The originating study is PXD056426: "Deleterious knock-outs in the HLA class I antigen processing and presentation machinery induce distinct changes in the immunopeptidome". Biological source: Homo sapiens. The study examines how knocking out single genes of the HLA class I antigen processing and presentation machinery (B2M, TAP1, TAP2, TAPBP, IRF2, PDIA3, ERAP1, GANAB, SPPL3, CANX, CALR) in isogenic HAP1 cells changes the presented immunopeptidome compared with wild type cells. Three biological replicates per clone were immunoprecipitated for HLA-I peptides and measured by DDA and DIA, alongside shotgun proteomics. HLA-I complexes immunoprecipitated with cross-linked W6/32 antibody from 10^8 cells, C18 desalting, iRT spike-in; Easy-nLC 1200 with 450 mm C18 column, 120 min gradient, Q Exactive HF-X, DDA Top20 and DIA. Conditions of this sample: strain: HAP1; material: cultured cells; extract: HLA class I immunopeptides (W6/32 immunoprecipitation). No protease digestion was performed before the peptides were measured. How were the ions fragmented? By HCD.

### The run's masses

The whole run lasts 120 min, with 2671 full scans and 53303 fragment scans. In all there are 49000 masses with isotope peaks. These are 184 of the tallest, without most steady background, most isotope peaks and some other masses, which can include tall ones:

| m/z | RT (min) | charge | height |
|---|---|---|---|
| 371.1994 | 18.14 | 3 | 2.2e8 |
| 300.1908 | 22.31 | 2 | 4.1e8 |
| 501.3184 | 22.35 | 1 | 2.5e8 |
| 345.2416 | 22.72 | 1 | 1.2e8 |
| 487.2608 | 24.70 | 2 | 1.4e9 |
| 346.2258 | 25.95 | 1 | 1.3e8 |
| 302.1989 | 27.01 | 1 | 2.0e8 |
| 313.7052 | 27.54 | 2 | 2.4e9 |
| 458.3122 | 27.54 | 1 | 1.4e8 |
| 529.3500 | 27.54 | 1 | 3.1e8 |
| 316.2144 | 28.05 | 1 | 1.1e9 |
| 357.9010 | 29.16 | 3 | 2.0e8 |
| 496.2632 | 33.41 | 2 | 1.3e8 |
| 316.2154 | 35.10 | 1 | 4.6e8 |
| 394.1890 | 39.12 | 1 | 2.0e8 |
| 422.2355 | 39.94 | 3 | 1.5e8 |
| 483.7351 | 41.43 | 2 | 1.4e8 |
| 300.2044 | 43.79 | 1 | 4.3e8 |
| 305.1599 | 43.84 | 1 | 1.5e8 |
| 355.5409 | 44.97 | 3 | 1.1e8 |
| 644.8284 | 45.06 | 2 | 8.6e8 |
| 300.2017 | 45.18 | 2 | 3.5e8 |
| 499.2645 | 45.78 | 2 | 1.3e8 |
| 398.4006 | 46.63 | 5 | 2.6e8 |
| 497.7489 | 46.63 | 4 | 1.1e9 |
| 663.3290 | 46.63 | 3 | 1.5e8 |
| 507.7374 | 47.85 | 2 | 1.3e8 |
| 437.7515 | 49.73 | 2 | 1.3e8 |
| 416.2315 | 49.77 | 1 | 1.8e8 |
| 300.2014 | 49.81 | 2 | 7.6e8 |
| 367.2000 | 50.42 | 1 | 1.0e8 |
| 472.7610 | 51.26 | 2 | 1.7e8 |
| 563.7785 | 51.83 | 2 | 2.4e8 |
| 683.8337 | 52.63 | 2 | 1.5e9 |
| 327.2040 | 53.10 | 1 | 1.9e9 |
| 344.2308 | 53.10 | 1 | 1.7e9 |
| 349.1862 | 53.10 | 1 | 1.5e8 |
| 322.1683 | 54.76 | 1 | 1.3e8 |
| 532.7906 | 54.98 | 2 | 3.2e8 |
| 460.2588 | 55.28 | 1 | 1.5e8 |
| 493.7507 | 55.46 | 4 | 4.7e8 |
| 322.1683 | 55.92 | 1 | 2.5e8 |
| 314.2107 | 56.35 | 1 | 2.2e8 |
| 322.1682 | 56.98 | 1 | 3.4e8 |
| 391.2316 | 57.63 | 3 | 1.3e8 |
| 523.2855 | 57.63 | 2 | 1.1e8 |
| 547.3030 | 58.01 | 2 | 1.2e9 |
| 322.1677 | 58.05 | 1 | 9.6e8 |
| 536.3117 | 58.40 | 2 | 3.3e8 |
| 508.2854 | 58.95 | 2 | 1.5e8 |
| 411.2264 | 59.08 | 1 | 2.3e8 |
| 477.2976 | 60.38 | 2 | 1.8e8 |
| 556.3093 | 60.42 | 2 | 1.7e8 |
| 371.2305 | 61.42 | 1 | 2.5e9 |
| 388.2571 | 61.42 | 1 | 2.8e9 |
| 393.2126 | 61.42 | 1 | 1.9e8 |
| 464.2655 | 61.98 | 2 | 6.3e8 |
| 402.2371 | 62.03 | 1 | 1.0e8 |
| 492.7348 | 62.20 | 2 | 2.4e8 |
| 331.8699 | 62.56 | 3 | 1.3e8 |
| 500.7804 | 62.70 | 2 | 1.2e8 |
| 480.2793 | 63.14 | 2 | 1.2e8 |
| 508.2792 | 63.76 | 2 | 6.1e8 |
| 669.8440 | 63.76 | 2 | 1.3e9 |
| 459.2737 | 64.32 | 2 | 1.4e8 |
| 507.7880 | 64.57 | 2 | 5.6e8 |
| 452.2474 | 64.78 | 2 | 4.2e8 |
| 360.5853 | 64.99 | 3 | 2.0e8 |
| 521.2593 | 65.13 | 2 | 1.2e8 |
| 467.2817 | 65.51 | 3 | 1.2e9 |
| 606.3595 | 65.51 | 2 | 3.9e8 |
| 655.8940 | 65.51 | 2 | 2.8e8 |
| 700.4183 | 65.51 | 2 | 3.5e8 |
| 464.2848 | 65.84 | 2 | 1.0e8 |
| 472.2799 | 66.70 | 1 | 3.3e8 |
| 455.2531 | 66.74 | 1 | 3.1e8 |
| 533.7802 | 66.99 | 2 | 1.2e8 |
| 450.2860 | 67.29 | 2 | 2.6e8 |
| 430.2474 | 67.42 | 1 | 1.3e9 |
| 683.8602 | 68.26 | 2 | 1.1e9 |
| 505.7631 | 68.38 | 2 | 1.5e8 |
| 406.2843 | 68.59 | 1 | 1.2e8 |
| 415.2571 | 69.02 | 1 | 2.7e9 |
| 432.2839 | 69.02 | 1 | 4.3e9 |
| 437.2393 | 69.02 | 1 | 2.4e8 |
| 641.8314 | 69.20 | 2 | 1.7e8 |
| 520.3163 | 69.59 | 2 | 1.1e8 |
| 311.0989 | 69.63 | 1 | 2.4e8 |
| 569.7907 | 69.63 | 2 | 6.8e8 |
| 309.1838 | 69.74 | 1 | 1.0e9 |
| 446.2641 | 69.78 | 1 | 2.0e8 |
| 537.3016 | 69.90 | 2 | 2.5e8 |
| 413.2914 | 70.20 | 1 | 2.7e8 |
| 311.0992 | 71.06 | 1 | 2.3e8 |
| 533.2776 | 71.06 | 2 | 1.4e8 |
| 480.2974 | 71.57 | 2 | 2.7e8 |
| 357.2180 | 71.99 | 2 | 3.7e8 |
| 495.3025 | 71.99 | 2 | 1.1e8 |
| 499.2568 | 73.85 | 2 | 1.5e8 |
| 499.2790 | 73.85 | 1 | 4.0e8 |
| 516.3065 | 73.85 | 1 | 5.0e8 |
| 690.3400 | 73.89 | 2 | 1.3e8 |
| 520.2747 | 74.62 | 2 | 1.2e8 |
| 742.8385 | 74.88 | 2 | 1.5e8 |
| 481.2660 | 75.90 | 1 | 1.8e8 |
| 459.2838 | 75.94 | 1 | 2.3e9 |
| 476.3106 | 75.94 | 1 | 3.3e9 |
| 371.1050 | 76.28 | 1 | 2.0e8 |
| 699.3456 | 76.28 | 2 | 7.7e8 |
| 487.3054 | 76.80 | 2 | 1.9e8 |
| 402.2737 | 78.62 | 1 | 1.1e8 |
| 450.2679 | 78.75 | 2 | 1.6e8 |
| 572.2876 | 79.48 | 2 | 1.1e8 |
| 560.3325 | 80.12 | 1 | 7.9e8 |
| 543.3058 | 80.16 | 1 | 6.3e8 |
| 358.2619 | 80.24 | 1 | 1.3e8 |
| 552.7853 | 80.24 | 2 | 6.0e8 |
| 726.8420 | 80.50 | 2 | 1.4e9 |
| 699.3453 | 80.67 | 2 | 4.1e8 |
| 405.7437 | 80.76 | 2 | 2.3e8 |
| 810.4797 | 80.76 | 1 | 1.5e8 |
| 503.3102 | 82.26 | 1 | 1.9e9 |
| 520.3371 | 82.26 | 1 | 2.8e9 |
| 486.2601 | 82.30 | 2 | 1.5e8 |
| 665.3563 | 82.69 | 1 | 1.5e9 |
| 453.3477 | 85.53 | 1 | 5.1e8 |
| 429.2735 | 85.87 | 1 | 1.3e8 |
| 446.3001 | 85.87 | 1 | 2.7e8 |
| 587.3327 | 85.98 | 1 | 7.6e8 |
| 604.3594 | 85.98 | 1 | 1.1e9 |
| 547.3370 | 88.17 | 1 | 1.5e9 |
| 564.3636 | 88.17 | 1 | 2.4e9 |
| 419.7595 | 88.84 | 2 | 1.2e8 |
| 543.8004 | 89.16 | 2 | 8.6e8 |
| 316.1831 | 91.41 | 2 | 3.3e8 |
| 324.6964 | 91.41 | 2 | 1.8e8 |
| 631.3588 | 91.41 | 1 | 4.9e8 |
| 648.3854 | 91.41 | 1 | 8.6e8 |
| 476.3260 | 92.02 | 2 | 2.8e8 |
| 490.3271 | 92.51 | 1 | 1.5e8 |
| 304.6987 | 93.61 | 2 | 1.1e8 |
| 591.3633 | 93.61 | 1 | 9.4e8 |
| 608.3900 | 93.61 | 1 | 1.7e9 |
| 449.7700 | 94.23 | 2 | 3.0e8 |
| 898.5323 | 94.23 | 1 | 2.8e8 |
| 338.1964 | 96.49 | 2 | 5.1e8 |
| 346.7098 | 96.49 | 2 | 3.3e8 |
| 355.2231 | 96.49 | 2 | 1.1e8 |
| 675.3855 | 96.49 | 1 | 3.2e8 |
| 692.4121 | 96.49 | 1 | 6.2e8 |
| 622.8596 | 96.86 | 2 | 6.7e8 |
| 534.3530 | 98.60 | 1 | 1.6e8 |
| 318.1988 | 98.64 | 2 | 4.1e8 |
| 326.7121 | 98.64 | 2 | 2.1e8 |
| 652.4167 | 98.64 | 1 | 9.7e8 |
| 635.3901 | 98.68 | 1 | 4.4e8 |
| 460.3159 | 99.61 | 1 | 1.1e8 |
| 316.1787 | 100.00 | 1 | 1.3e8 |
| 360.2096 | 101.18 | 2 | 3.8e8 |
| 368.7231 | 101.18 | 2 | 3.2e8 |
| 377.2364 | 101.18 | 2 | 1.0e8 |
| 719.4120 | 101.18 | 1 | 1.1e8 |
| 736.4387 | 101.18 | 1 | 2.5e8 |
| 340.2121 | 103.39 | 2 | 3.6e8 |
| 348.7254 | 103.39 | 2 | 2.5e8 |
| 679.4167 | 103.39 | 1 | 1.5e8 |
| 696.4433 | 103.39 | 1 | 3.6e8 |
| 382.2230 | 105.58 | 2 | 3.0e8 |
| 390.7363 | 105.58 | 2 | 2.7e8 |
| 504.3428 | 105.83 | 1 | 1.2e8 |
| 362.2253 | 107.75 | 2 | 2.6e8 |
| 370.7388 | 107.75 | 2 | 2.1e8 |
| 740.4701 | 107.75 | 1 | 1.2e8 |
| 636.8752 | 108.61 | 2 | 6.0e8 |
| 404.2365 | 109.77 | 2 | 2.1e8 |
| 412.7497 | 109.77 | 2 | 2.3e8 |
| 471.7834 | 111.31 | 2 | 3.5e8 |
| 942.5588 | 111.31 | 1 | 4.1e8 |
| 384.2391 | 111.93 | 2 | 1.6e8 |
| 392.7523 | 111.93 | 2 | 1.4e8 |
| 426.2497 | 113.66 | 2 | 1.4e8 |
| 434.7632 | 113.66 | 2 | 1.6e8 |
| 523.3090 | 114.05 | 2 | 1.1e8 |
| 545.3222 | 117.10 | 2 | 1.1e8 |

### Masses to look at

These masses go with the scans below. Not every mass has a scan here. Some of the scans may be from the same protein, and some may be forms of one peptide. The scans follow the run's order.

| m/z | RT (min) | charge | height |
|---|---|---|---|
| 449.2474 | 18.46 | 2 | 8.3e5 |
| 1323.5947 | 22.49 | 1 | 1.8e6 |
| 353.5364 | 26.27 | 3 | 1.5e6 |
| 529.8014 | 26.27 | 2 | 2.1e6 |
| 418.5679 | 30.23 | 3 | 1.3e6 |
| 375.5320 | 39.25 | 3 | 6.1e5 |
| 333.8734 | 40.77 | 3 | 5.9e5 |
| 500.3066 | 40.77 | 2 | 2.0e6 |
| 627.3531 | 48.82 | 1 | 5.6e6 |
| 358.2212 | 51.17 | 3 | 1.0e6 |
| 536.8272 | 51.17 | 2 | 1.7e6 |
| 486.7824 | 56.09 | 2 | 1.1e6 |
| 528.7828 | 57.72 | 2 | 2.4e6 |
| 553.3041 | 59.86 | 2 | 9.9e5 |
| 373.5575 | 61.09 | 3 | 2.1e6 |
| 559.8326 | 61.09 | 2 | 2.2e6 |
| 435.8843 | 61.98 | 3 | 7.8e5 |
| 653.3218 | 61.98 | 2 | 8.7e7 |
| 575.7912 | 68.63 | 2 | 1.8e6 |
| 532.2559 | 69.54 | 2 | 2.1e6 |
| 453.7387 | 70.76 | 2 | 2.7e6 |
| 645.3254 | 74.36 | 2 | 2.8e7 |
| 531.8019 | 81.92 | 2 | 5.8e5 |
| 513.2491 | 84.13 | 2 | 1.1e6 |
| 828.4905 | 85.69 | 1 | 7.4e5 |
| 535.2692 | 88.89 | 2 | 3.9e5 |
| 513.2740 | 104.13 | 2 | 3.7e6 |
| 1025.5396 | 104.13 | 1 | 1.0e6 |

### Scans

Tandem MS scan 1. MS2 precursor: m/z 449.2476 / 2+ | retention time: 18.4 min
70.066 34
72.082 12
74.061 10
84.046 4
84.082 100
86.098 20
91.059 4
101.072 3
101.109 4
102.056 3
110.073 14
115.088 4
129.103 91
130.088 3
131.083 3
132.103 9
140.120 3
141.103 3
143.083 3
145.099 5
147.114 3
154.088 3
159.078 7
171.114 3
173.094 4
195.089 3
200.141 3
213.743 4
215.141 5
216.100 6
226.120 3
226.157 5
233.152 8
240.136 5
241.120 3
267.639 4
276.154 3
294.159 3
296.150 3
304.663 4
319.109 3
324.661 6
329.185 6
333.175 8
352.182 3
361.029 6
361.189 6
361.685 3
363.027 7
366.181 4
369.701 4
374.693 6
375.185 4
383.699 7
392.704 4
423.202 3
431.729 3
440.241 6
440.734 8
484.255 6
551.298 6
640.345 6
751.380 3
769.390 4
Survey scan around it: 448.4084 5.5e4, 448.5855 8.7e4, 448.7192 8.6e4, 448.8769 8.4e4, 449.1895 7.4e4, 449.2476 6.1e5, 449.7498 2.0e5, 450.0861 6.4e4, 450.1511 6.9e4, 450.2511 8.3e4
Best match: KEGHGLGSL, probability 99%
Protein: SURP and G-patch domain-containing protein 2 (SUGP2, Q8IX01)
Interpreted peaks: 84.046: E-H2O immonium | 84.082: K-NH3 immonium | 86.098: L/I immonium | 101.109: a1 | 102.056: E immonium | 110.073: H immonium | 132.103: y1 | 240.136: b2-H2O | 241.120: b2-NH3 | 276.154: y3 | 374.693: b8-H2O²⁺ | 375.185: b8-NH3²⁺ | 383.699: b8²⁺ | 440.241: parent-H2O²⁺ | 440.734: parent-NH3²⁺ | 640.345: y7 | 751.380: y8-H2O | 769.390: y8

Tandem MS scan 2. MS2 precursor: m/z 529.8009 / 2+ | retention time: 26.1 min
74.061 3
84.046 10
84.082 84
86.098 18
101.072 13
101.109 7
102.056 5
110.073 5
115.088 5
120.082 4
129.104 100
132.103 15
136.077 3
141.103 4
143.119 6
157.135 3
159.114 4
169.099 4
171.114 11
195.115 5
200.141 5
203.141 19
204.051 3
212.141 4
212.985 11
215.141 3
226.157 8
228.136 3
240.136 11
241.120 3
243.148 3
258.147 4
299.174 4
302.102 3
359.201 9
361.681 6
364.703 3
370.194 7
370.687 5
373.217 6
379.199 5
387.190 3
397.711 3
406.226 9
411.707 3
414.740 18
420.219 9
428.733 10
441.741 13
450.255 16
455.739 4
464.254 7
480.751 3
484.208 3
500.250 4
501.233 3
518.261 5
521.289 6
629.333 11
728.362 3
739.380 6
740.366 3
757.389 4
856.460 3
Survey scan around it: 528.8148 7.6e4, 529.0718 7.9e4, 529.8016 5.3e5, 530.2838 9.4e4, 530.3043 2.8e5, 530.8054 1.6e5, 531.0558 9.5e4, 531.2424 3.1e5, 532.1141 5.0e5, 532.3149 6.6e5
Best match: KEENKQVAL, probability 99%
Protein: DNA topoisomerase I, mitochondrial (TOP1MT, Q969P6)
Interpreted peaks: 84.046: E-H2O immonium | 84.082: K-NH3 immonium | 86.098: L/I immonium | 101.072: Q immonium | 101.109: a1 | 102.056: E immonium | 132.103: y1 | 203.141: y2 | 240.136: b2-H2O | 241.120: b2-NH3 | 258.147: b2 | 299.174: internal QVA | 370.194: b6-H2O²⁺ | 370.687: b6-NH3²⁺ | 379.199: b6²⁺ | 387.190: b3 | 420.219: b7-NH3²⁺ | 428.733: b7²⁺ | 455.739: b8-NH3²⁺ | 464.254: b8²⁺ | 484.208: b4-NH3 | 500.250: internal ENKQ | 501.233: b4 | 521.289: parent-NH3²⁺ | 629.333: b5 | 739.380: b6-H2O | 740.366: b6-NH3 | 757.389: b6 | 856.460: b7

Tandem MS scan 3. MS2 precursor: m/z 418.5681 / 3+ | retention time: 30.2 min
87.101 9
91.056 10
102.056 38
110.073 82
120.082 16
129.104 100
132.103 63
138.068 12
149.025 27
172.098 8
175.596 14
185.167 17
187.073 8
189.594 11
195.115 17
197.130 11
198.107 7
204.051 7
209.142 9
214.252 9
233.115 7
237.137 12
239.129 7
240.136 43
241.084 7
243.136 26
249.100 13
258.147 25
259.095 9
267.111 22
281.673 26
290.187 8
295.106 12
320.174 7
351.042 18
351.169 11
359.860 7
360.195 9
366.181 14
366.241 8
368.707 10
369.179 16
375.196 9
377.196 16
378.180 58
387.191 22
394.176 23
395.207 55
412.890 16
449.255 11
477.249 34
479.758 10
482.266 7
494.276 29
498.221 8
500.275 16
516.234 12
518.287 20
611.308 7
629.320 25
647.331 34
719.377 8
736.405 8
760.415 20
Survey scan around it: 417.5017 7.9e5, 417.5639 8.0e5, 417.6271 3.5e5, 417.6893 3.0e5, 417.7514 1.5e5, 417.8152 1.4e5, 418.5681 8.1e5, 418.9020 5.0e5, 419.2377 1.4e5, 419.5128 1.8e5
Best match: KEHVIEKEEL, probability 99%
Protein: Trafficking kinesin-binding protein 2 (TRAK2, O60296)
Interpreted peaks: 102.056: E immonium | 110.073: H immonium | 132.103: y1 | 189.594: b3-NH3²⁺ | 198.107: b3²⁺ | 209.142: internal HV-CO | 237.137: internal HV | 239.129: b4-NH3²⁺ | 240.136: b2-H2O | 241.084: internal EE-H2O | 243.136: y2-H2O | 249.100: internal EH-H2O | 258.147: b2 | 259.095: internal EE | 267.111: internal EH | 360.195: b6-NH3²⁺ | 366.181: internal EHV | 368.707: b6²⁺ | 369.179: internal EKE-H2O | 377.196: b3-H2O | 378.180: b3-NH3 | 387.191: internal EKE | 395.207: b3 | 412.890: parent-NH3³⁺ | 477.249: b4-NH3 | 494.276: b4 | 500.275: y4-H2O | 516.234: internal EKEE | 518.287: y4 | 629.320: y5-H2O | 647.331: y5 | 719.377: b6-NH3 | 736.405: b6 | 760.415: y6

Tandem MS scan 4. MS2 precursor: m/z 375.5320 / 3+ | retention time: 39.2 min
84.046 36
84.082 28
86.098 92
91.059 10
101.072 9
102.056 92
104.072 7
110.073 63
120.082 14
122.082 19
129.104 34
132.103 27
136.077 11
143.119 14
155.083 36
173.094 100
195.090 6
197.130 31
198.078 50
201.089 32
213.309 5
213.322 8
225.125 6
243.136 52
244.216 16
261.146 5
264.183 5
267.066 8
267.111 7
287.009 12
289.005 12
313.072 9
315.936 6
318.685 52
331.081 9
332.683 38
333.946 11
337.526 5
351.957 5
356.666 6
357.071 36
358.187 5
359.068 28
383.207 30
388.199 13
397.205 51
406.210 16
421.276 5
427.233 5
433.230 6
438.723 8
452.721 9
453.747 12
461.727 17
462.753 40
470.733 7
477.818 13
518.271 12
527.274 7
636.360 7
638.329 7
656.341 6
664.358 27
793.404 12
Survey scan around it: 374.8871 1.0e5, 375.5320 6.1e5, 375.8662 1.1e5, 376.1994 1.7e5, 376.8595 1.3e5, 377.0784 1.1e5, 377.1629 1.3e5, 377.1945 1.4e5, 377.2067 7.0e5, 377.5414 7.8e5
Best match: AEAERLGHEL, probability 99%
Protein: Nuclear mitotic apparatus protein 1 (NUMA1, Q14980)
Interpreted peaks: 84.046: E-H2O immonium | 86.098: L/I immonium | 102.056: E immonium | 110.073: H immonium | 132.103: y1 | 173.094: a2 | 201.089: b2 | 243.136: y2-H2O | 261.146: y2 | 427.233: y7²⁺ | 453.747: y8-H2O²⁺ | 462.753: y8²⁺ | 518.271: y9-H2O²⁺ | 527.274: y9²⁺

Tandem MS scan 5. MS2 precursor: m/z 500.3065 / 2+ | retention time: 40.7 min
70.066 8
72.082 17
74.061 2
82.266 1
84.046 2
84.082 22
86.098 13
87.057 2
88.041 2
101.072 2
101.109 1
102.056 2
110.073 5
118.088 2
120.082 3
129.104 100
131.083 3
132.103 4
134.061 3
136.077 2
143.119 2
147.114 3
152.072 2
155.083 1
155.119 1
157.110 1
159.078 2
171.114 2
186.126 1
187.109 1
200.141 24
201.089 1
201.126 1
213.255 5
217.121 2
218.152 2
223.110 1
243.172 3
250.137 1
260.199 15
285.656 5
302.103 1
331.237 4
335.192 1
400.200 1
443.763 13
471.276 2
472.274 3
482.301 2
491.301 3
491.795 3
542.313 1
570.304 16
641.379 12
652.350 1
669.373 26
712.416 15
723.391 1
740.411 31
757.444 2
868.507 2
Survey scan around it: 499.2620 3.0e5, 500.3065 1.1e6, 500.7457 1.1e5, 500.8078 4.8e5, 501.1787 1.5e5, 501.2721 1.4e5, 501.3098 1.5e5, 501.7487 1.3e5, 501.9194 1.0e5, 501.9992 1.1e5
Best match: RENVAVAKL, probability 99%
Protein: Splicing regulator SDE2 (SDE2, Q6IQ49)
Interpreted peaks: 72.082: V immonium | 84.046: E-H2O immonium | 84.082: K-NH3 immonium | 86.098: L/I immonium | 87.057: N immonium | 101.109: K immonium | 102.056: E immonium | 132.103: y1 | 243.172: y2-NH3 | 250.137: b4²⁺ | 260.199: y2 | 285.656: b5²⁺ | 331.237: y3 | 335.192: b6²⁺ | 400.200: b3 | 491.301: parent-H2O²⁺ | 491.795: parent-NH3²⁺ | 542.313: a5 | 570.304: b5 | 641.379: a6 | 652.350: b6-NH3 | 669.373: b6 | 712.416: a7 | 723.391: b7-NH3 | 740.411: b7 | 868.507: b8

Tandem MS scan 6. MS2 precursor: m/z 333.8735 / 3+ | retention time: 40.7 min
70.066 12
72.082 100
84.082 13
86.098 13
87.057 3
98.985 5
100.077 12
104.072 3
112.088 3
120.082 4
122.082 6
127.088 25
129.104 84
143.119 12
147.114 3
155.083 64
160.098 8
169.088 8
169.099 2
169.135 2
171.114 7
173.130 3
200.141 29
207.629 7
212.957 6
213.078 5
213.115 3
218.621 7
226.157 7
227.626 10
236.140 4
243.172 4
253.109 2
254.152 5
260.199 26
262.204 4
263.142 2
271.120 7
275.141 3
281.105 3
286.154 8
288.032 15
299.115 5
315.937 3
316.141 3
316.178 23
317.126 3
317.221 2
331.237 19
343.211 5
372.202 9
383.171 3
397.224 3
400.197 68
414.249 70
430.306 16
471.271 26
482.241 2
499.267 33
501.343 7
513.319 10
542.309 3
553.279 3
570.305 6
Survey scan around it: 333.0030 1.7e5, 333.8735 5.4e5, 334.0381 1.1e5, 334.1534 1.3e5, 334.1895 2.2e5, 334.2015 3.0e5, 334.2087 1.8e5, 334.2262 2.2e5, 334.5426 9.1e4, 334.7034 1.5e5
The same neutral mass as scan 5, in a different charge state and at about the same time. Recurring here: scan 5's b3, b5, y2 and y3.
Best match: RENVAVAKL, probability 99%
Protein: Splicing regulator SDE2 (SDE2, Q6IQ49)
Interpreted peaks: 72.082: V immonium | 84.082: K-NH3 immonium | 86.098: L/I immonium | 87.057: N immonium | 112.088: R-NH3 immonium | 243.172: y2-NH3 | 260.199: y2 | 286.154: b2 | 331.237: y3 | 372.202: a3 | 383.171: b3-NH3 | 400.197: b3 | 430.306: y4 | 471.271: a4 | 482.241: b4-NH3 | 499.267: b4 | 501.343: y5 | 542.309: a5 | 553.279: b5-NH3 | 570.305: b5

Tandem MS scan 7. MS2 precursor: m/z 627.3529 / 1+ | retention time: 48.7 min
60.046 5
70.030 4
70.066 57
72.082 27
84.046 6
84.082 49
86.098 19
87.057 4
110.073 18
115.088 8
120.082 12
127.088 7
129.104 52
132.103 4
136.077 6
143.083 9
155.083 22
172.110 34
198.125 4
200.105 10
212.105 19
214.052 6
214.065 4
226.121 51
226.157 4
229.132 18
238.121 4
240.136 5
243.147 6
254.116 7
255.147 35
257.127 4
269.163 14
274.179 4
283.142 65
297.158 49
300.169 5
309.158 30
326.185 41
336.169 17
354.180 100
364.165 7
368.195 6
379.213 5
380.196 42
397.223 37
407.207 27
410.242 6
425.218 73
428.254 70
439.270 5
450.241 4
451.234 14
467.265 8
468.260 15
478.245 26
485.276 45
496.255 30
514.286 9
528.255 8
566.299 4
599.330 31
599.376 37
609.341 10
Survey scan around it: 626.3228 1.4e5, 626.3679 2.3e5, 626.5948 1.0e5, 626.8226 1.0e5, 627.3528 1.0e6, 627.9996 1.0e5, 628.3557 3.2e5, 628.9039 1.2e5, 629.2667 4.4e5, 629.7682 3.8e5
Best match: AAGPGAAL, probability 95%
Protein: PHD finger protein 10 (PHF10, Q8WUB8)
Interpreted peaks: 70.066: P immonium | 86.098: L/I immonium | 115.088: a2 | 127.088: internal GP-CO | 132.103: y1 | 143.083: b2 | 155.083: internal GP | 172.110: a3 | 200.105: b3 | 212.105: internal GPG | 226.121: internal AGP | 269.163: a4 | 274.179: y3 | 283.142: internal AGPG | 297.158: b4 | 326.185: a5 | 336.169: b5-H2O | 354.180: b5 | 397.223: a6 | 407.207: b6-H2O | 425.218: b6 | 428.254: y5 | 468.260: a7 | 478.245: b7-H2O | 485.276: y6 | 496.255: b7 | 609.341: parent-H2O

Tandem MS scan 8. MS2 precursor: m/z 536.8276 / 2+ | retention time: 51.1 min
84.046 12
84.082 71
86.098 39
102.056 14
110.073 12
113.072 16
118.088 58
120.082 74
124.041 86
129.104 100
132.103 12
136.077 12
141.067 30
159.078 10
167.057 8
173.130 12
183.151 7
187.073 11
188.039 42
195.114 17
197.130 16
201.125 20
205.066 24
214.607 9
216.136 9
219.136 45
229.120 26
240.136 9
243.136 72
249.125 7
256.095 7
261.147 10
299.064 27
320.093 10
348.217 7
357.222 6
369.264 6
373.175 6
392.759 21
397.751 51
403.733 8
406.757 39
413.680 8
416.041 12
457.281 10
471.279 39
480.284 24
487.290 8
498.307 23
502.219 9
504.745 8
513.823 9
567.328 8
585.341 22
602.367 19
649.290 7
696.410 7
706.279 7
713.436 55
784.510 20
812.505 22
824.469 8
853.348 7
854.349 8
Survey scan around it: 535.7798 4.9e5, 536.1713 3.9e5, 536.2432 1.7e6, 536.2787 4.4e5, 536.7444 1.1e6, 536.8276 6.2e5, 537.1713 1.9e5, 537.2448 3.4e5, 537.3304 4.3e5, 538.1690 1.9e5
Best match: RLVESKVEL, probability 99%
Protein: Small COPII coat GTPase SAR1A (SAR1A, Q9NR31)
Interpreted peaks: 84.046: E-H2O immonium | 84.082: K-NH3 immonium | 86.098: L/I immonium | 102.056: E immonium | 132.103: y1 | 243.136: y2-H2O | 261.147: y2 | 348.217: b6-H2O²⁺ | 357.222: b6²⁺ | 369.264: b3 | 397.751: b7-H2O²⁺ | 406.757: b7²⁺ | 471.279: b8²⁺ | 498.307: b4 | 567.328: b5-H2O | 585.341: b5 | 696.410: b6-NH3 | 713.436: b6 | 784.510: a7 | 812.505: b7

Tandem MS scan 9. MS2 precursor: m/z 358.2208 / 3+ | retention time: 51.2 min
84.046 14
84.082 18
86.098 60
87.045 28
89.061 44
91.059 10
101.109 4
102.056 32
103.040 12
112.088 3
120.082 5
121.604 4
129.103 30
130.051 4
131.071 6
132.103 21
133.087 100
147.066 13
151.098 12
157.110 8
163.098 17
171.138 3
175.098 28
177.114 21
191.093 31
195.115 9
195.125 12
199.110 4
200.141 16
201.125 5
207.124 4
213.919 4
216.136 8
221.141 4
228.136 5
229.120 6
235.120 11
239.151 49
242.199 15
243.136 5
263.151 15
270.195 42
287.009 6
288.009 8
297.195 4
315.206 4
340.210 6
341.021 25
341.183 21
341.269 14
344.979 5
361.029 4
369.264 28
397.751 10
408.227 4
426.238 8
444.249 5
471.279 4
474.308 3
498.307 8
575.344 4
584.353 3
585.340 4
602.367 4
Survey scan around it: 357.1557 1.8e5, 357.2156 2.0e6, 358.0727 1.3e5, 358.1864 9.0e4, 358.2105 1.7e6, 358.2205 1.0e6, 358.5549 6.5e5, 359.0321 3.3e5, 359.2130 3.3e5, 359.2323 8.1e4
Same neutral mass as scan 8, in a different charge state and at about the same time. The peaks in common include that scan's b3, b4, b5, b8²⁺ and y1.
Best match: RLVESKVEL, probability 99%
Protein: Small COPII coat GTPase SAR1A (SAR1A, Q9NR31)
Interpreted peaks: 84.046: E-H2O immonium | 84.082: K-NH3 immonium | 86.098: L/I immonium | 101.109: K immonium | 102.056: E immonium | 112.088: R-NH3 immonium | 132.103: y1 | 242.199: a2 | 243.136: y2-H2O | 270.195: b2 | 297.195: internal SKV-H2O | 315.206: internal SKV | 341.269: a3 | 369.264: b3 | 397.751: b7-H2O²⁺ | 444.249: internal VESK | 471.279: b8²⁺ | 498.307: b4 | 575.344: y5 | 585.340: b5

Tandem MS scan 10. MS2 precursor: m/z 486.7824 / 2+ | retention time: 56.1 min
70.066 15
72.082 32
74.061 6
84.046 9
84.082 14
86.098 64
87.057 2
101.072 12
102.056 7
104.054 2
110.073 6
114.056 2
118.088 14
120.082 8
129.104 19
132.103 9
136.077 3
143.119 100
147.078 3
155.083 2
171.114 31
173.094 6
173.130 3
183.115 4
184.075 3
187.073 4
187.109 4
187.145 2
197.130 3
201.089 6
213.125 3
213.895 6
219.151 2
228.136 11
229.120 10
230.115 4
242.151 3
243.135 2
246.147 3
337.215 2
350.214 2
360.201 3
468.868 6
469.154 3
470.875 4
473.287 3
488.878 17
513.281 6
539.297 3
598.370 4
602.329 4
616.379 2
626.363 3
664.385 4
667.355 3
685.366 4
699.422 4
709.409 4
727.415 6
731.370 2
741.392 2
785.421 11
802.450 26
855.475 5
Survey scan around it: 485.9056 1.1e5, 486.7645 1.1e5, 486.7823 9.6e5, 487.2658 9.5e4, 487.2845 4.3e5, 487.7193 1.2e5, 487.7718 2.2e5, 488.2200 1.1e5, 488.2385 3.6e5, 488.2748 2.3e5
Best match: GLGERITQV, probability 99%
Protein: Gamma-aminobutyric acid receptor subunit alpha-5 (GABRA5, P31644)
Interpreted peaks: 72.082: V immonium | 74.061: T immonium | 84.046: E-H2O immonium | 86.098: L/I immonium | 101.072: Q immonium | 102.056: E immonium | 118.088: y1 | 143.119: a2 | 171.114: b2 | 187.073: internal GE | 228.136: b3 | 229.120: y2-NH3 | 230.115: internal TQ | 246.147: y2 | 513.281: b5 | 598.370: y5-H2O | 616.379: y5 | 626.363: b6 | 699.422: a7 | 709.409: b7-H2O | 727.415: b7 | 785.421: y7-NH3 | 802.450: y7 | 855.475: b8

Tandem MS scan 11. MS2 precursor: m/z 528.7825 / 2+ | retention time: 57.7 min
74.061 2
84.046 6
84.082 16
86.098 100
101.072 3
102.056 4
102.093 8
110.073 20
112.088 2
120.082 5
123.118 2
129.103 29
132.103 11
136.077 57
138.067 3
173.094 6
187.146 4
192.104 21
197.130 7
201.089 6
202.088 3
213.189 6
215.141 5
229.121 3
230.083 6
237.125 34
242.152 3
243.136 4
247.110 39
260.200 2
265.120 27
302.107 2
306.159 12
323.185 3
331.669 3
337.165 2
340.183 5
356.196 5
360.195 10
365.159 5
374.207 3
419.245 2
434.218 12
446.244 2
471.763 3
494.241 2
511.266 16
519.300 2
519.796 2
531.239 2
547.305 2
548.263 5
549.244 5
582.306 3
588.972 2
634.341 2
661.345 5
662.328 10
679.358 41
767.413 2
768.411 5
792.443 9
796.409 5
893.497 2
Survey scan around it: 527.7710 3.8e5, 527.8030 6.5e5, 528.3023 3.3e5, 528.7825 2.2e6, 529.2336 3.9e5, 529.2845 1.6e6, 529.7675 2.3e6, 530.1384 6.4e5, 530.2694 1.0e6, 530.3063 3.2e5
Best match: YTIPAHQNL, probability 99%
Protein: U4/U6 small nuclear ribonucleoprotein Prp4 (PRPF4, O43172)
Interpreted peaks: 74.061: T immonium | 84.046: Q-NH3 immonium | 86.098: L/I immonium | 101.072: Q immonium | 110.073: H immonium | 132.103: y1 | 136.077: Y immonium | 187.146: internal TI-CO | 197.130: internal TI-H2O | 215.141: internal TI | 229.121: y2-NH3 | 237.125: a2 | 247.110: b2-H2O | 265.120: b2 | 306.159: internal PAH | 331.669: y6-NH3²⁺ | 337.165: internal AHQ | 340.183: y6²⁺ | 356.196: y3-H2O | 360.195: b3-H2O | 374.207: y3 | 419.245: internal IPAH | 434.218: internal PAHQ | 494.241: y4-NH3 | 511.266: y4 | 548.263: internal PAHQN | 582.306: y5 | 662.328: y6-NH3 | 679.358: y6 | 792.443: y7 | 893.497: y8

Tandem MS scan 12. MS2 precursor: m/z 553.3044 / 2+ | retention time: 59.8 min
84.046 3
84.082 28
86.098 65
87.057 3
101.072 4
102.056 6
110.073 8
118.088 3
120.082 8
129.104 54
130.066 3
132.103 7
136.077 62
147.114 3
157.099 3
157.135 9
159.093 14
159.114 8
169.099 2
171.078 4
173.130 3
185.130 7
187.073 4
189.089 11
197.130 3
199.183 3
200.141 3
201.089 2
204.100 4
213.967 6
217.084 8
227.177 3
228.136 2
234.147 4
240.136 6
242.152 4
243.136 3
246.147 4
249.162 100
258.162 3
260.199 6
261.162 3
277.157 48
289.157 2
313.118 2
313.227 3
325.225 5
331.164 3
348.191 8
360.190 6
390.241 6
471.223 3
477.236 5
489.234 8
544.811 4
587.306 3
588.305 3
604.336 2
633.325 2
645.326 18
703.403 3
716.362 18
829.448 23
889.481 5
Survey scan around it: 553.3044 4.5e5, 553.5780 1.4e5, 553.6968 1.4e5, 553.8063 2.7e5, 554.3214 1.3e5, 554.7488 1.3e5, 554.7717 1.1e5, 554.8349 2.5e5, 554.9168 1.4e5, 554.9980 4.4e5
Best match: unknown

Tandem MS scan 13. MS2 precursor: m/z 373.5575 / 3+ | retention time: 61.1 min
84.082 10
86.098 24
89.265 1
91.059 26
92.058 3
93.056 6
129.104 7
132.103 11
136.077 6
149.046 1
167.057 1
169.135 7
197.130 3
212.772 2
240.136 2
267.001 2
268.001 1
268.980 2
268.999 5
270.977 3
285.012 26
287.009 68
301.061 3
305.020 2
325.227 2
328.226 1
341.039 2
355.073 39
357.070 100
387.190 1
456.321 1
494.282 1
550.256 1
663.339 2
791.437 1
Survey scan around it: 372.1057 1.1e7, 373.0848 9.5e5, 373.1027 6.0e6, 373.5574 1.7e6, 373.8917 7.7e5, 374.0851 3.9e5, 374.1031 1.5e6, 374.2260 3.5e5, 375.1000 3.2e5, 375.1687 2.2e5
Best match: KEEYLKPVL, probability 90%
Protein: Protein arginine N-methyltransferase 3 (PRMT3, O60678)
Interpreted peaks: 84.082: K-NH3 immonium | 86.098: L/I immonium | 132.103: y1 | 136.077: Y immonium | 240.136: b2-H2O | 328.226: y3 | 387.190: b3 | 456.321: y4 | 494.282: b8²⁺ | 550.256: b4 | 663.339: b5 | 791.437: b6

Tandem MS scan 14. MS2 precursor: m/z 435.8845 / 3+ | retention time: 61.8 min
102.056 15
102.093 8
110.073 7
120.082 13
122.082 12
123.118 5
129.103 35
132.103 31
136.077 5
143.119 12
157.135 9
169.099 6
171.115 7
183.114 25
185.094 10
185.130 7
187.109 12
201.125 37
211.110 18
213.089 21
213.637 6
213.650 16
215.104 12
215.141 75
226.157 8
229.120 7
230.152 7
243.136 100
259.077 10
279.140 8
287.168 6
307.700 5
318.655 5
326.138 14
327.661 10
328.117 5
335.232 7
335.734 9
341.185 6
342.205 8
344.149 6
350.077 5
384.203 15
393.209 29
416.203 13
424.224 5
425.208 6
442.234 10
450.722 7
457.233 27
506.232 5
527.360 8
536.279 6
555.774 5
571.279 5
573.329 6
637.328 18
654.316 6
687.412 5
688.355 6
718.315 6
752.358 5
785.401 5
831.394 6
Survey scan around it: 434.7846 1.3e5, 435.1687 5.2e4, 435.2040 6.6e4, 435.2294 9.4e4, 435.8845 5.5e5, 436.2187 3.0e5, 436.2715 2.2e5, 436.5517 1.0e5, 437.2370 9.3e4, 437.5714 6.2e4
Best match: IEVDPDTKEM(+15.99)L, probability 99%
Protein: Small ribosomal subunit protein eS17 (RPS17, P08708)
Interpreted peaks: 102.056: E immonium | 132.103: y1 | 215.141: a2 | 243.136: b2 | 279.140: y2 | 326.138: internal EVD-H2O | 328.117: internal DPD | 342.205: b3 | 344.149: internal EVD | 393.209: y7-CH4SO²⁺ | 416.203: y7-H2O²⁺ | 425.208: y7²⁺ | 442.234: internal PDTK | 457.233: b4 | 506.232: internal TKEM(+15.99) | 536.279: y4 | 571.279: internal PDTKE | 573.329: y5-CH4SO | 637.328: y5 | 688.355: y6-CH4SO | 718.315: internal PDTKEM(+15.99) | 752.358: y6 | 785.401: y7-CH4SO | 831.394: y7-H2O

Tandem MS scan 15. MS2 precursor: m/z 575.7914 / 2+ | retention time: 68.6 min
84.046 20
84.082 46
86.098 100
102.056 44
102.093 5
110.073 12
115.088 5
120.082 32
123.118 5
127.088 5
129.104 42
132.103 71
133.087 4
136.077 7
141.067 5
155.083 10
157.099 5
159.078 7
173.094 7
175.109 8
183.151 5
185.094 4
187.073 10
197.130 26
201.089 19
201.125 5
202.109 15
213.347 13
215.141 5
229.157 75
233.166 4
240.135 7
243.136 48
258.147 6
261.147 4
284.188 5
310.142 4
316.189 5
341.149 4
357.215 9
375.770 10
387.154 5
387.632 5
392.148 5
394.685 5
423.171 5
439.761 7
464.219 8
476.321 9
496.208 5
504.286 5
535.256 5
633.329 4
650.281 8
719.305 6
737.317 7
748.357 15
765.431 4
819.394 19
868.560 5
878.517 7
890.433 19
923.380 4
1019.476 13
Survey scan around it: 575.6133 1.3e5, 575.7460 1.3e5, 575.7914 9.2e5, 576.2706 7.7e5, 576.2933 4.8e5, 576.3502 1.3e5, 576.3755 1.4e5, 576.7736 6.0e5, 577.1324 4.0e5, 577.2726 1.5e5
Best match: KEVFEDAAEI, probability 99%
Protein: Nucleolin (NCL, P19338)
Interpreted peaks: 84.046: E-H2O immonium | 84.082: K-NH3 immonium | 86.098: L/I immonium | 102.056: E immonium | 120.082: F immonium | 132.103: y1 | 240.135: b2-H2O | 243.136: y2-H2O | 258.147: b2 | 261.147: y2 | 357.215: b3 | 387.154: internal EDAA | 392.148: internal FED | 504.286: b4 | 633.329: b5 | 748.357: b6 | 819.394: b7 | 890.433: b8 | 1019.476: b9

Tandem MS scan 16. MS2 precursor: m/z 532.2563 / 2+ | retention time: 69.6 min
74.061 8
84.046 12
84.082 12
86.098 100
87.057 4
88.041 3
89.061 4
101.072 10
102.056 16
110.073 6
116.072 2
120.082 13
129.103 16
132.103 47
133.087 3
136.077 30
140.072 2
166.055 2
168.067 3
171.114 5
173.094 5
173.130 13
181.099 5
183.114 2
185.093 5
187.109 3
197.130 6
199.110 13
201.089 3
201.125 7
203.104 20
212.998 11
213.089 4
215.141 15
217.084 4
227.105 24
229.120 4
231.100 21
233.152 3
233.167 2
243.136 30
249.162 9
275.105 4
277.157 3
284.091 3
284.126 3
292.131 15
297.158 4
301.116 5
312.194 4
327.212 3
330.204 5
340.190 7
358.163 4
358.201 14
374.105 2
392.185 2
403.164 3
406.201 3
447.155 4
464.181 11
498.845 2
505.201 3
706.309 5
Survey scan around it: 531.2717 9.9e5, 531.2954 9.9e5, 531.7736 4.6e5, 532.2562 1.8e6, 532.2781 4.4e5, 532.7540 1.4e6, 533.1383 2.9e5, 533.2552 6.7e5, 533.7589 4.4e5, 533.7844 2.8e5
Best match: IEYQGDPEL, probability 98%
Protein: Sphingomyelin phosphodiesterase 4 (SMPD4, Q9NXE4)
Interpreted peaks: 84.046: E-H2O immonium | 86.098: L/I immonium | 88.041: D immonium | 101.072: Q immonium | 102.056: E immonium | 132.103: y1 | 136.077: Y immonium | 185.093: internal DP-CO | 199.110: internal PE-CO | 213.089: internal DP | 215.141: a2 | 227.105: internal PE | 243.136: b2 | 292.131: internal YQ | 301.116: internal QGD | 340.190: y3-H2O | 358.201: y3 | 406.201: b3 | 464.181: internal YQGD | 706.309: b6

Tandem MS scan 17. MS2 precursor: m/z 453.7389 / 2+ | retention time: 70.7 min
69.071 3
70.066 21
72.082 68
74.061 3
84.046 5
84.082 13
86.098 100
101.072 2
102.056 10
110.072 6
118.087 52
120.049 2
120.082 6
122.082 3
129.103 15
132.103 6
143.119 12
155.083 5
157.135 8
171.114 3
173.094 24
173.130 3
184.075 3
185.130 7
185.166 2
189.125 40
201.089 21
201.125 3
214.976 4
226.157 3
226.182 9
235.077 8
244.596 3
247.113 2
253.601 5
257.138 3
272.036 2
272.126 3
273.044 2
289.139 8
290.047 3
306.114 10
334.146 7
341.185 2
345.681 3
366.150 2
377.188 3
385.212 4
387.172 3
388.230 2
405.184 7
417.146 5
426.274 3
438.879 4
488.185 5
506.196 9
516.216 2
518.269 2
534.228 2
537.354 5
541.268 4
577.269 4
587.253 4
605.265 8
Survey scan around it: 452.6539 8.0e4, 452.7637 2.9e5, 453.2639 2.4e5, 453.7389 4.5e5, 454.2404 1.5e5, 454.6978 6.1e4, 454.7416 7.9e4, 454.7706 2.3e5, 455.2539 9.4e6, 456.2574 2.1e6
Best match: AEASM(+15.99)VIAV, probability 99%
Protein: DNA damage-binding protein 1 (DDB1, Q16531)
Interpreted peaks: 72.082: V immonium | 84.046: E-H2O immonium | 86.098: L/I immonium | 102.056: E immonium | 118.087: y1 | 157.135: internal IA-CO | 171.114: y2-H2O | 173.094: a2 | 185.130: internal IA | 189.125: y2 | 201.089: b2 | 235.077: internal SM(+15.99) | 247.113: internal M(+15.99)V | 272.126: b3 | 306.114: internal ASM(+15.99) | 334.146: internal SM(+15.99)V | 405.184: internal ASM(+15.99)V | 488.185: b5-H2O | 506.196: b5 | 541.268: b6-CH4SO | 577.269: a6 | 587.253: b6-H2O | 605.265: b6

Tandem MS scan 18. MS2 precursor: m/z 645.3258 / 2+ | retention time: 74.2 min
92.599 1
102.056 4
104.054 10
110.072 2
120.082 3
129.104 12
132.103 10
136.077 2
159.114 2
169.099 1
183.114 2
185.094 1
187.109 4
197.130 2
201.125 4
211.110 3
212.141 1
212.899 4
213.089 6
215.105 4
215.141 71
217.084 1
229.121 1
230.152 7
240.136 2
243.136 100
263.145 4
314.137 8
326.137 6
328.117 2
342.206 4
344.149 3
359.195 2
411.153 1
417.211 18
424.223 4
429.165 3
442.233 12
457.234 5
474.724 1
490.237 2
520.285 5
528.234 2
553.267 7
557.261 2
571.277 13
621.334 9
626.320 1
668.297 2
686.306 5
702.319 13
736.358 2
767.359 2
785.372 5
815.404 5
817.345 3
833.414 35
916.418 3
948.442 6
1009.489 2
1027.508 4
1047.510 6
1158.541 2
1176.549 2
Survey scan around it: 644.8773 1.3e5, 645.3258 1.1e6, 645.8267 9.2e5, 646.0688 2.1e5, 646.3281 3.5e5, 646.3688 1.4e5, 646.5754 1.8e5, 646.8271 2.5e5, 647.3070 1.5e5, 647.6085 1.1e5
Compared with scan 14, this peptide measures about 15.99 Da lighter. The peaks in common include scan 14's b2, b3, b4 and y1. Moved by the same mass, divided by the ion's charge: that scan's y2 to 263.145, y4 to 520.285, y5 to 621.334, y6 to 736.358, y7²⁺ to 417.211.
Best match: IEVDPDTKEML, probability 99%
Protein: Small ribosomal subunit protein eS17 (RPS17, P08708)
Interpreted peaks: 102.056: E immonium | 104.054: M immonium | 132.103: y1 | 185.094: internal DP-CO | 187.109: internal VD-CO | 201.125: internal EV-CO | 211.110: internal EV-H2O | 212.141: internal TK-H2O | 213.089: internal DP | 215.105: internal VD | 215.141: a2 | 217.084: internal DT | 229.121: internal EV | 230.152: internal TK | 243.136: b2 | 263.145: y2 | 314.137: internal PDT | 326.137: internal EVD-H2O | 328.117: internal DPD | 342.206: b3 | 344.149: internal EVD | 359.195: internal TKE | 417.211: y7²⁺ | 429.165: internal DPDT | 442.233: internal PDTK | 457.234: b4 | 474.724: y8²⁺ | 490.237: internal TKEM | 520.285: y4 | 571.277: internal PDTKE | 621.334: y5 | 702.319: internal PDTKEM | 736.358: y6 | 815.404: y7-H2O | 833.414: y7 | 948.442: y8 | 1009.489: b9-H2O | 1027.508: b9 | 1047.510: y9 | 1158.541: b10 | 1176.549: y10

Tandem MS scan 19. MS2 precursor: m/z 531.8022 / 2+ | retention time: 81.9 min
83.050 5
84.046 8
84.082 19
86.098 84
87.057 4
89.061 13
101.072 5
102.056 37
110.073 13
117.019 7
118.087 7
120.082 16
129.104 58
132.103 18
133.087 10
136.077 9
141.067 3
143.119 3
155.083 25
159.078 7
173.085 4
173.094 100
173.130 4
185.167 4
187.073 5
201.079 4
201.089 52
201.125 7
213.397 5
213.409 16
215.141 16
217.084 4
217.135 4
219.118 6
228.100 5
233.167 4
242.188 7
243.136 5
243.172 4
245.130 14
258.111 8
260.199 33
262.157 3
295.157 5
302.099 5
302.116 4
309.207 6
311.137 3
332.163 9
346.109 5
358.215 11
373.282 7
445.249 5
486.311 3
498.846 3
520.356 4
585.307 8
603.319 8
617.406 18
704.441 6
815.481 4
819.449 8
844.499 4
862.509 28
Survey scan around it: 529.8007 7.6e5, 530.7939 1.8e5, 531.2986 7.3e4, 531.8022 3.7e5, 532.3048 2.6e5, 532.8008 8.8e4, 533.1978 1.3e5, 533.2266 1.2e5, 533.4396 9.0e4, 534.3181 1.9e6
Best match: AEGTSPFIKL, probability 99%
Protein: Non-receptor tyrosine-protein kinase TYK2 (TYK2, P29597)
Interpreted peaks: 84.046: E-H2O immonium | 84.082: K-NH3 immonium | 86.098: L/I immonium | 102.056: E immonium | 120.082: F immonium | 132.103: y1 | 141.067: internal GT-H2O | 159.078: internal GT | 173.094: a2 | 187.073: internal EG | 201.089: b2 | 217.135: internal PF-CO | 242.188: y2-H2O | 243.172: y2-NH3 | 245.130: internal PF | 258.111: b3 | 260.199: y2 | 309.207: y5²⁺ | 332.163: internal SPF | 358.215: internal PFI | 373.282: y3 | 445.249: internal SPFI | 486.311: internal PFIK | 520.356: y4 | 617.406: y5 | 704.441: y6 | 844.499: y8-H2O | 862.509: y8

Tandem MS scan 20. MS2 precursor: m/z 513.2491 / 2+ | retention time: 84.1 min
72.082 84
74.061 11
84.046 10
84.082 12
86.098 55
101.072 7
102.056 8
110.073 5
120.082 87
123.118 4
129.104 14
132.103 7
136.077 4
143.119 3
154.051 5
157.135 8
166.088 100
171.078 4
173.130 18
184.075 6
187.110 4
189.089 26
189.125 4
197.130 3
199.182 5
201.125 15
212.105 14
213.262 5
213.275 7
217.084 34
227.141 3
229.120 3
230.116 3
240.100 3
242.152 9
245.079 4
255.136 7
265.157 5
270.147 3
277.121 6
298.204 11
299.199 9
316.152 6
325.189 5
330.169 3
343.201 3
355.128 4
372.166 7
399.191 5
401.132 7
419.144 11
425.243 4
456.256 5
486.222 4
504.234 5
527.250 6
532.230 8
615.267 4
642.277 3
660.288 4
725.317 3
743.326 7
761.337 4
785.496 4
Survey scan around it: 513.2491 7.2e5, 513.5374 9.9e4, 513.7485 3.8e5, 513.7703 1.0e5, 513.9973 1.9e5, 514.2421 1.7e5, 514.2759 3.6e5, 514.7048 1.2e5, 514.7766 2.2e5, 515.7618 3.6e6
Best match: SESDLQTVF, probability 99%
Protein: Putative E3 ubiquitin-protein ligase UBR7 (UBR7, Q8N806)
Interpreted peaks: 72.082: V immonium | 74.061: T immonium | 84.046: E-H2O immonium | 86.098: L/I immonium | 101.072: Q immonium | 102.056: E immonium | 120.082: F immonium | 166.088: y1 | 173.130: internal TV-CO | 189.089: a2 | 201.125: internal TV | 212.105: internal QT-H2O | 217.084: b2 | 229.120: internal DL | 230.116: internal QT | 242.152: internal LQ | 265.157: y2 | 316.152: internal SDL | 325.189: internal LQT-H2O | 343.201: internal LQT | 401.132: b4-H2O | 419.144: b4 | 504.234: a5 | 532.230: b5 | 642.277: b6-H2O | 660.288: b6 | 743.326: b7-H2O | 761.337: b7

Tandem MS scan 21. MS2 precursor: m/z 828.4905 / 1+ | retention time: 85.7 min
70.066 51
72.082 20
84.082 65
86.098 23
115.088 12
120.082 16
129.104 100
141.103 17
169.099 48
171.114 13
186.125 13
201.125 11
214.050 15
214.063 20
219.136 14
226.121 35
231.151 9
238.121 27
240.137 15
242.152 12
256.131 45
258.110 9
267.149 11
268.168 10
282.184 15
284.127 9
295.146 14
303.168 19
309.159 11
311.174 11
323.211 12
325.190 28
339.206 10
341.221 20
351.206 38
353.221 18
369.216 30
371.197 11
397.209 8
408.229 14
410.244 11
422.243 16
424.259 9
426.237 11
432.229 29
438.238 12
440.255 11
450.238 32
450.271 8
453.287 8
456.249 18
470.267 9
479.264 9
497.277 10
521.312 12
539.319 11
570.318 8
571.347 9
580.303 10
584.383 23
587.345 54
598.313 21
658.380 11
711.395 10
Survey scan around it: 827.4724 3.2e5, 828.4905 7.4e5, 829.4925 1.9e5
Best match: VAAPASLSL, probability 50% / GLAPSATLV, probability 40%
More than one peptide fits the precursor and some of the fragments.
Interpreted peaks (first sequence): 70.066: P immonium | 72.082: V immonium | 86.098: L/I immonium | 171.114: b2 | 201.125: y2-H2O | 219.136: y2 | 242.152: b3 | 339.206: b4 | 410.244: b5 | 479.264: b6-H2O | 497.277: b6 | 587.345: y6 | 658.380: y7

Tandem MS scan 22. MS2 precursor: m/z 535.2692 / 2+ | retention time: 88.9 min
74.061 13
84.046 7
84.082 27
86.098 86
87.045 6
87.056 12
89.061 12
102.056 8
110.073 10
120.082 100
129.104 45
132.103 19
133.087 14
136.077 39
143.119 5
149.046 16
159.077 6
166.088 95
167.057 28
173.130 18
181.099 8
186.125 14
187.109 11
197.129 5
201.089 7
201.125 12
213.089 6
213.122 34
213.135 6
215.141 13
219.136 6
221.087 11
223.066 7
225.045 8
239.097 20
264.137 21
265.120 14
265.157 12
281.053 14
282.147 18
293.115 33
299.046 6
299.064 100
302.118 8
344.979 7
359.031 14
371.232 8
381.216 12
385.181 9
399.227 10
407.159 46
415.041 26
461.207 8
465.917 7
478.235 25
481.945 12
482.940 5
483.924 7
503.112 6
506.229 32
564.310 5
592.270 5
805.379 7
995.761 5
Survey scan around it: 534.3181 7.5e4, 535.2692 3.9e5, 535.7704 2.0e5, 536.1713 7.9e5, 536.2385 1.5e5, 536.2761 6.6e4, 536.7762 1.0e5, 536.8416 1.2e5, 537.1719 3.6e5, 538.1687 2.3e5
Best match: YENVPTTVF, probability 99%
Protein: Thioredoxin reductase 1, cytoplasmic (TXNRD1, Q16881)
Interpreted peaks: 74.061: T immonium | 84.046: E-H2O immonium | 87.056: N immonium | 102.056: E immonium | 120.082: F immonium | 136.077: Y immonium | 166.088: y1 | 265.120: a2 | 265.157: y2 | 293.115: b2 | 399.227: internal VPTT | 407.159: b3 | 478.235: a4 | 506.229: b4 | 564.310: y5 | 805.379: b7

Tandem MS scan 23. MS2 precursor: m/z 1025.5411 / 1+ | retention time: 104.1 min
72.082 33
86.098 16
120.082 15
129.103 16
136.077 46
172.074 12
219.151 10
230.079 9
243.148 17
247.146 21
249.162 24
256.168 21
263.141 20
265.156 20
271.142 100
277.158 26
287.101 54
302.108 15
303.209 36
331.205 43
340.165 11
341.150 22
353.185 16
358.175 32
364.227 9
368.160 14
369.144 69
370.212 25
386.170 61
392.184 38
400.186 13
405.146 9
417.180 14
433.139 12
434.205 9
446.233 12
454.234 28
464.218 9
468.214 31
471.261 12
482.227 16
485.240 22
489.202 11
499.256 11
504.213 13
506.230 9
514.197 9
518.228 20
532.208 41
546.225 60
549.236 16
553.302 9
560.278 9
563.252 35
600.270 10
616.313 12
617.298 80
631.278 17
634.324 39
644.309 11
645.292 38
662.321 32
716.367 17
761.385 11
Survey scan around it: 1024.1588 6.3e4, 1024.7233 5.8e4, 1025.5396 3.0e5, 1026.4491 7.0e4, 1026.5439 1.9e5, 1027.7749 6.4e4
Best match: YLDNGVVFV, probability 99%
Protein: DNA damage-binding protein 1 (DDB1, Q16531)
Interpreted peaks: 72.082: V immonium | 86.098: L/I immonium | 120.082: F immonium | 136.077: Y immonium | 247.146: y2-H2O | 249.162: a2 | 256.168: internal GVV | 265.156: y2 | 271.142: internal NGV | 277.158: b2 | 287.101: internal DNG | 364.227: y3 | 370.212: internal NGVV | 386.170: internal DNGV | 392.184: b3 | 400.186: internal LDNG | 489.202: b4-NH3 | 506.230: b4 | 546.225: b5-NH3 | 563.252: b5 | 634.324: a6 | 644.309: b6-H2O | 645.292: b6-NH3 | 662.321: b6 | 761.385: b7

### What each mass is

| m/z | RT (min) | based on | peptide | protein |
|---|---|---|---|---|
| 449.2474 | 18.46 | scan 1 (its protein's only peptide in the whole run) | KEGHGLGSL | SUGP2 (rests on one peptide) |
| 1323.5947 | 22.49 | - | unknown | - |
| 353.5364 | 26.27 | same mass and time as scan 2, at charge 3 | KEENKQVAL | TOP1MT |
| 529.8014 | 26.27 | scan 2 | KEENKQVAL | TOP1MT |
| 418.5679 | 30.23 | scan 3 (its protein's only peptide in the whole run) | KEHVIEKEEL | TRAK2 (rests on one peptide) |
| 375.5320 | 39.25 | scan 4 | AEAERLGHEL | NUMA1 |
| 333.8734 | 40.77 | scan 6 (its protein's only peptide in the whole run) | RENVAVAKL | SDE2 (rests on one peptide) |
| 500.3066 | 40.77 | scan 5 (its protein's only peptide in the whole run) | RENVAVAKL | SDE2 (rests on one peptide) |
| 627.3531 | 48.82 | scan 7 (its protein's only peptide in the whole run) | AAGPGAAL | PHF10 (rests on one peptide) |
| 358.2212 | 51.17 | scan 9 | RLVESKVEL | SAR1A |
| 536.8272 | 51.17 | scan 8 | RLVESKVEL | SAR1A |
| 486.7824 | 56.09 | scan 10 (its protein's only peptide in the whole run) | GLGERITQV | GABRA5 (rests on one peptide) |
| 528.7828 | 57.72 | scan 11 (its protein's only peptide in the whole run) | YTIPAHQNL | PRPF4 (rests on one peptide) |
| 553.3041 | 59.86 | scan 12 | unknown | - |
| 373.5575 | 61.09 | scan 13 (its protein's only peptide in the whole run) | KEEYLKPVL | PRMT3 (rests on one peptide) |
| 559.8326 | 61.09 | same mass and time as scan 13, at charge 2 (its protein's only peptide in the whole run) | KEEYLKPVL | PRMT3 (rests on one peptide) |
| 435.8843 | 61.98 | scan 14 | IEVDPDTKEM(+15.99)L | RPS17 |
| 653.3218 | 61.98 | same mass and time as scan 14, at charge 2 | IEVDPDTKEM(+15.99)L | RPS17 |
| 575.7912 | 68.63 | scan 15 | KEVFEDAAEI | NCL |
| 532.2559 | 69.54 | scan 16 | IEYQGDPEL | SMPD4 |
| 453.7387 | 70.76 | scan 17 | AEASM(+15.99)VIAV | DDB1 |
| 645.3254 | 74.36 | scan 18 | IEVDPDTKEML | RPS17 |
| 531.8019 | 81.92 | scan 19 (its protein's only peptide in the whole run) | AEGTSPFIKL | TYK2 (rests on one peptide) |
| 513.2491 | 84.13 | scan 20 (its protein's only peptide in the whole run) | SESDLQTVF | UBR7 (rests on one peptide) |
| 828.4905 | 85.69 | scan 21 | VAAPASLSL (uncertain) | - |
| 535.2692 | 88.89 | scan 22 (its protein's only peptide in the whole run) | YENVPTTVF | TXNRD1 (rests on one peptide) |
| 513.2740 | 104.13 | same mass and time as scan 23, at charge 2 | YLDNGVVFV | DDB1 |
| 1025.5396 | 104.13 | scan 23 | YLDNGVVFV | DDB1 |

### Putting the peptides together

- Scans 17 and 23: 2 peptides of DNA damage-binding protein 1 (DDB1, Q16531). These scans cover residues 214-222 and 316-324 of its 1140 residues.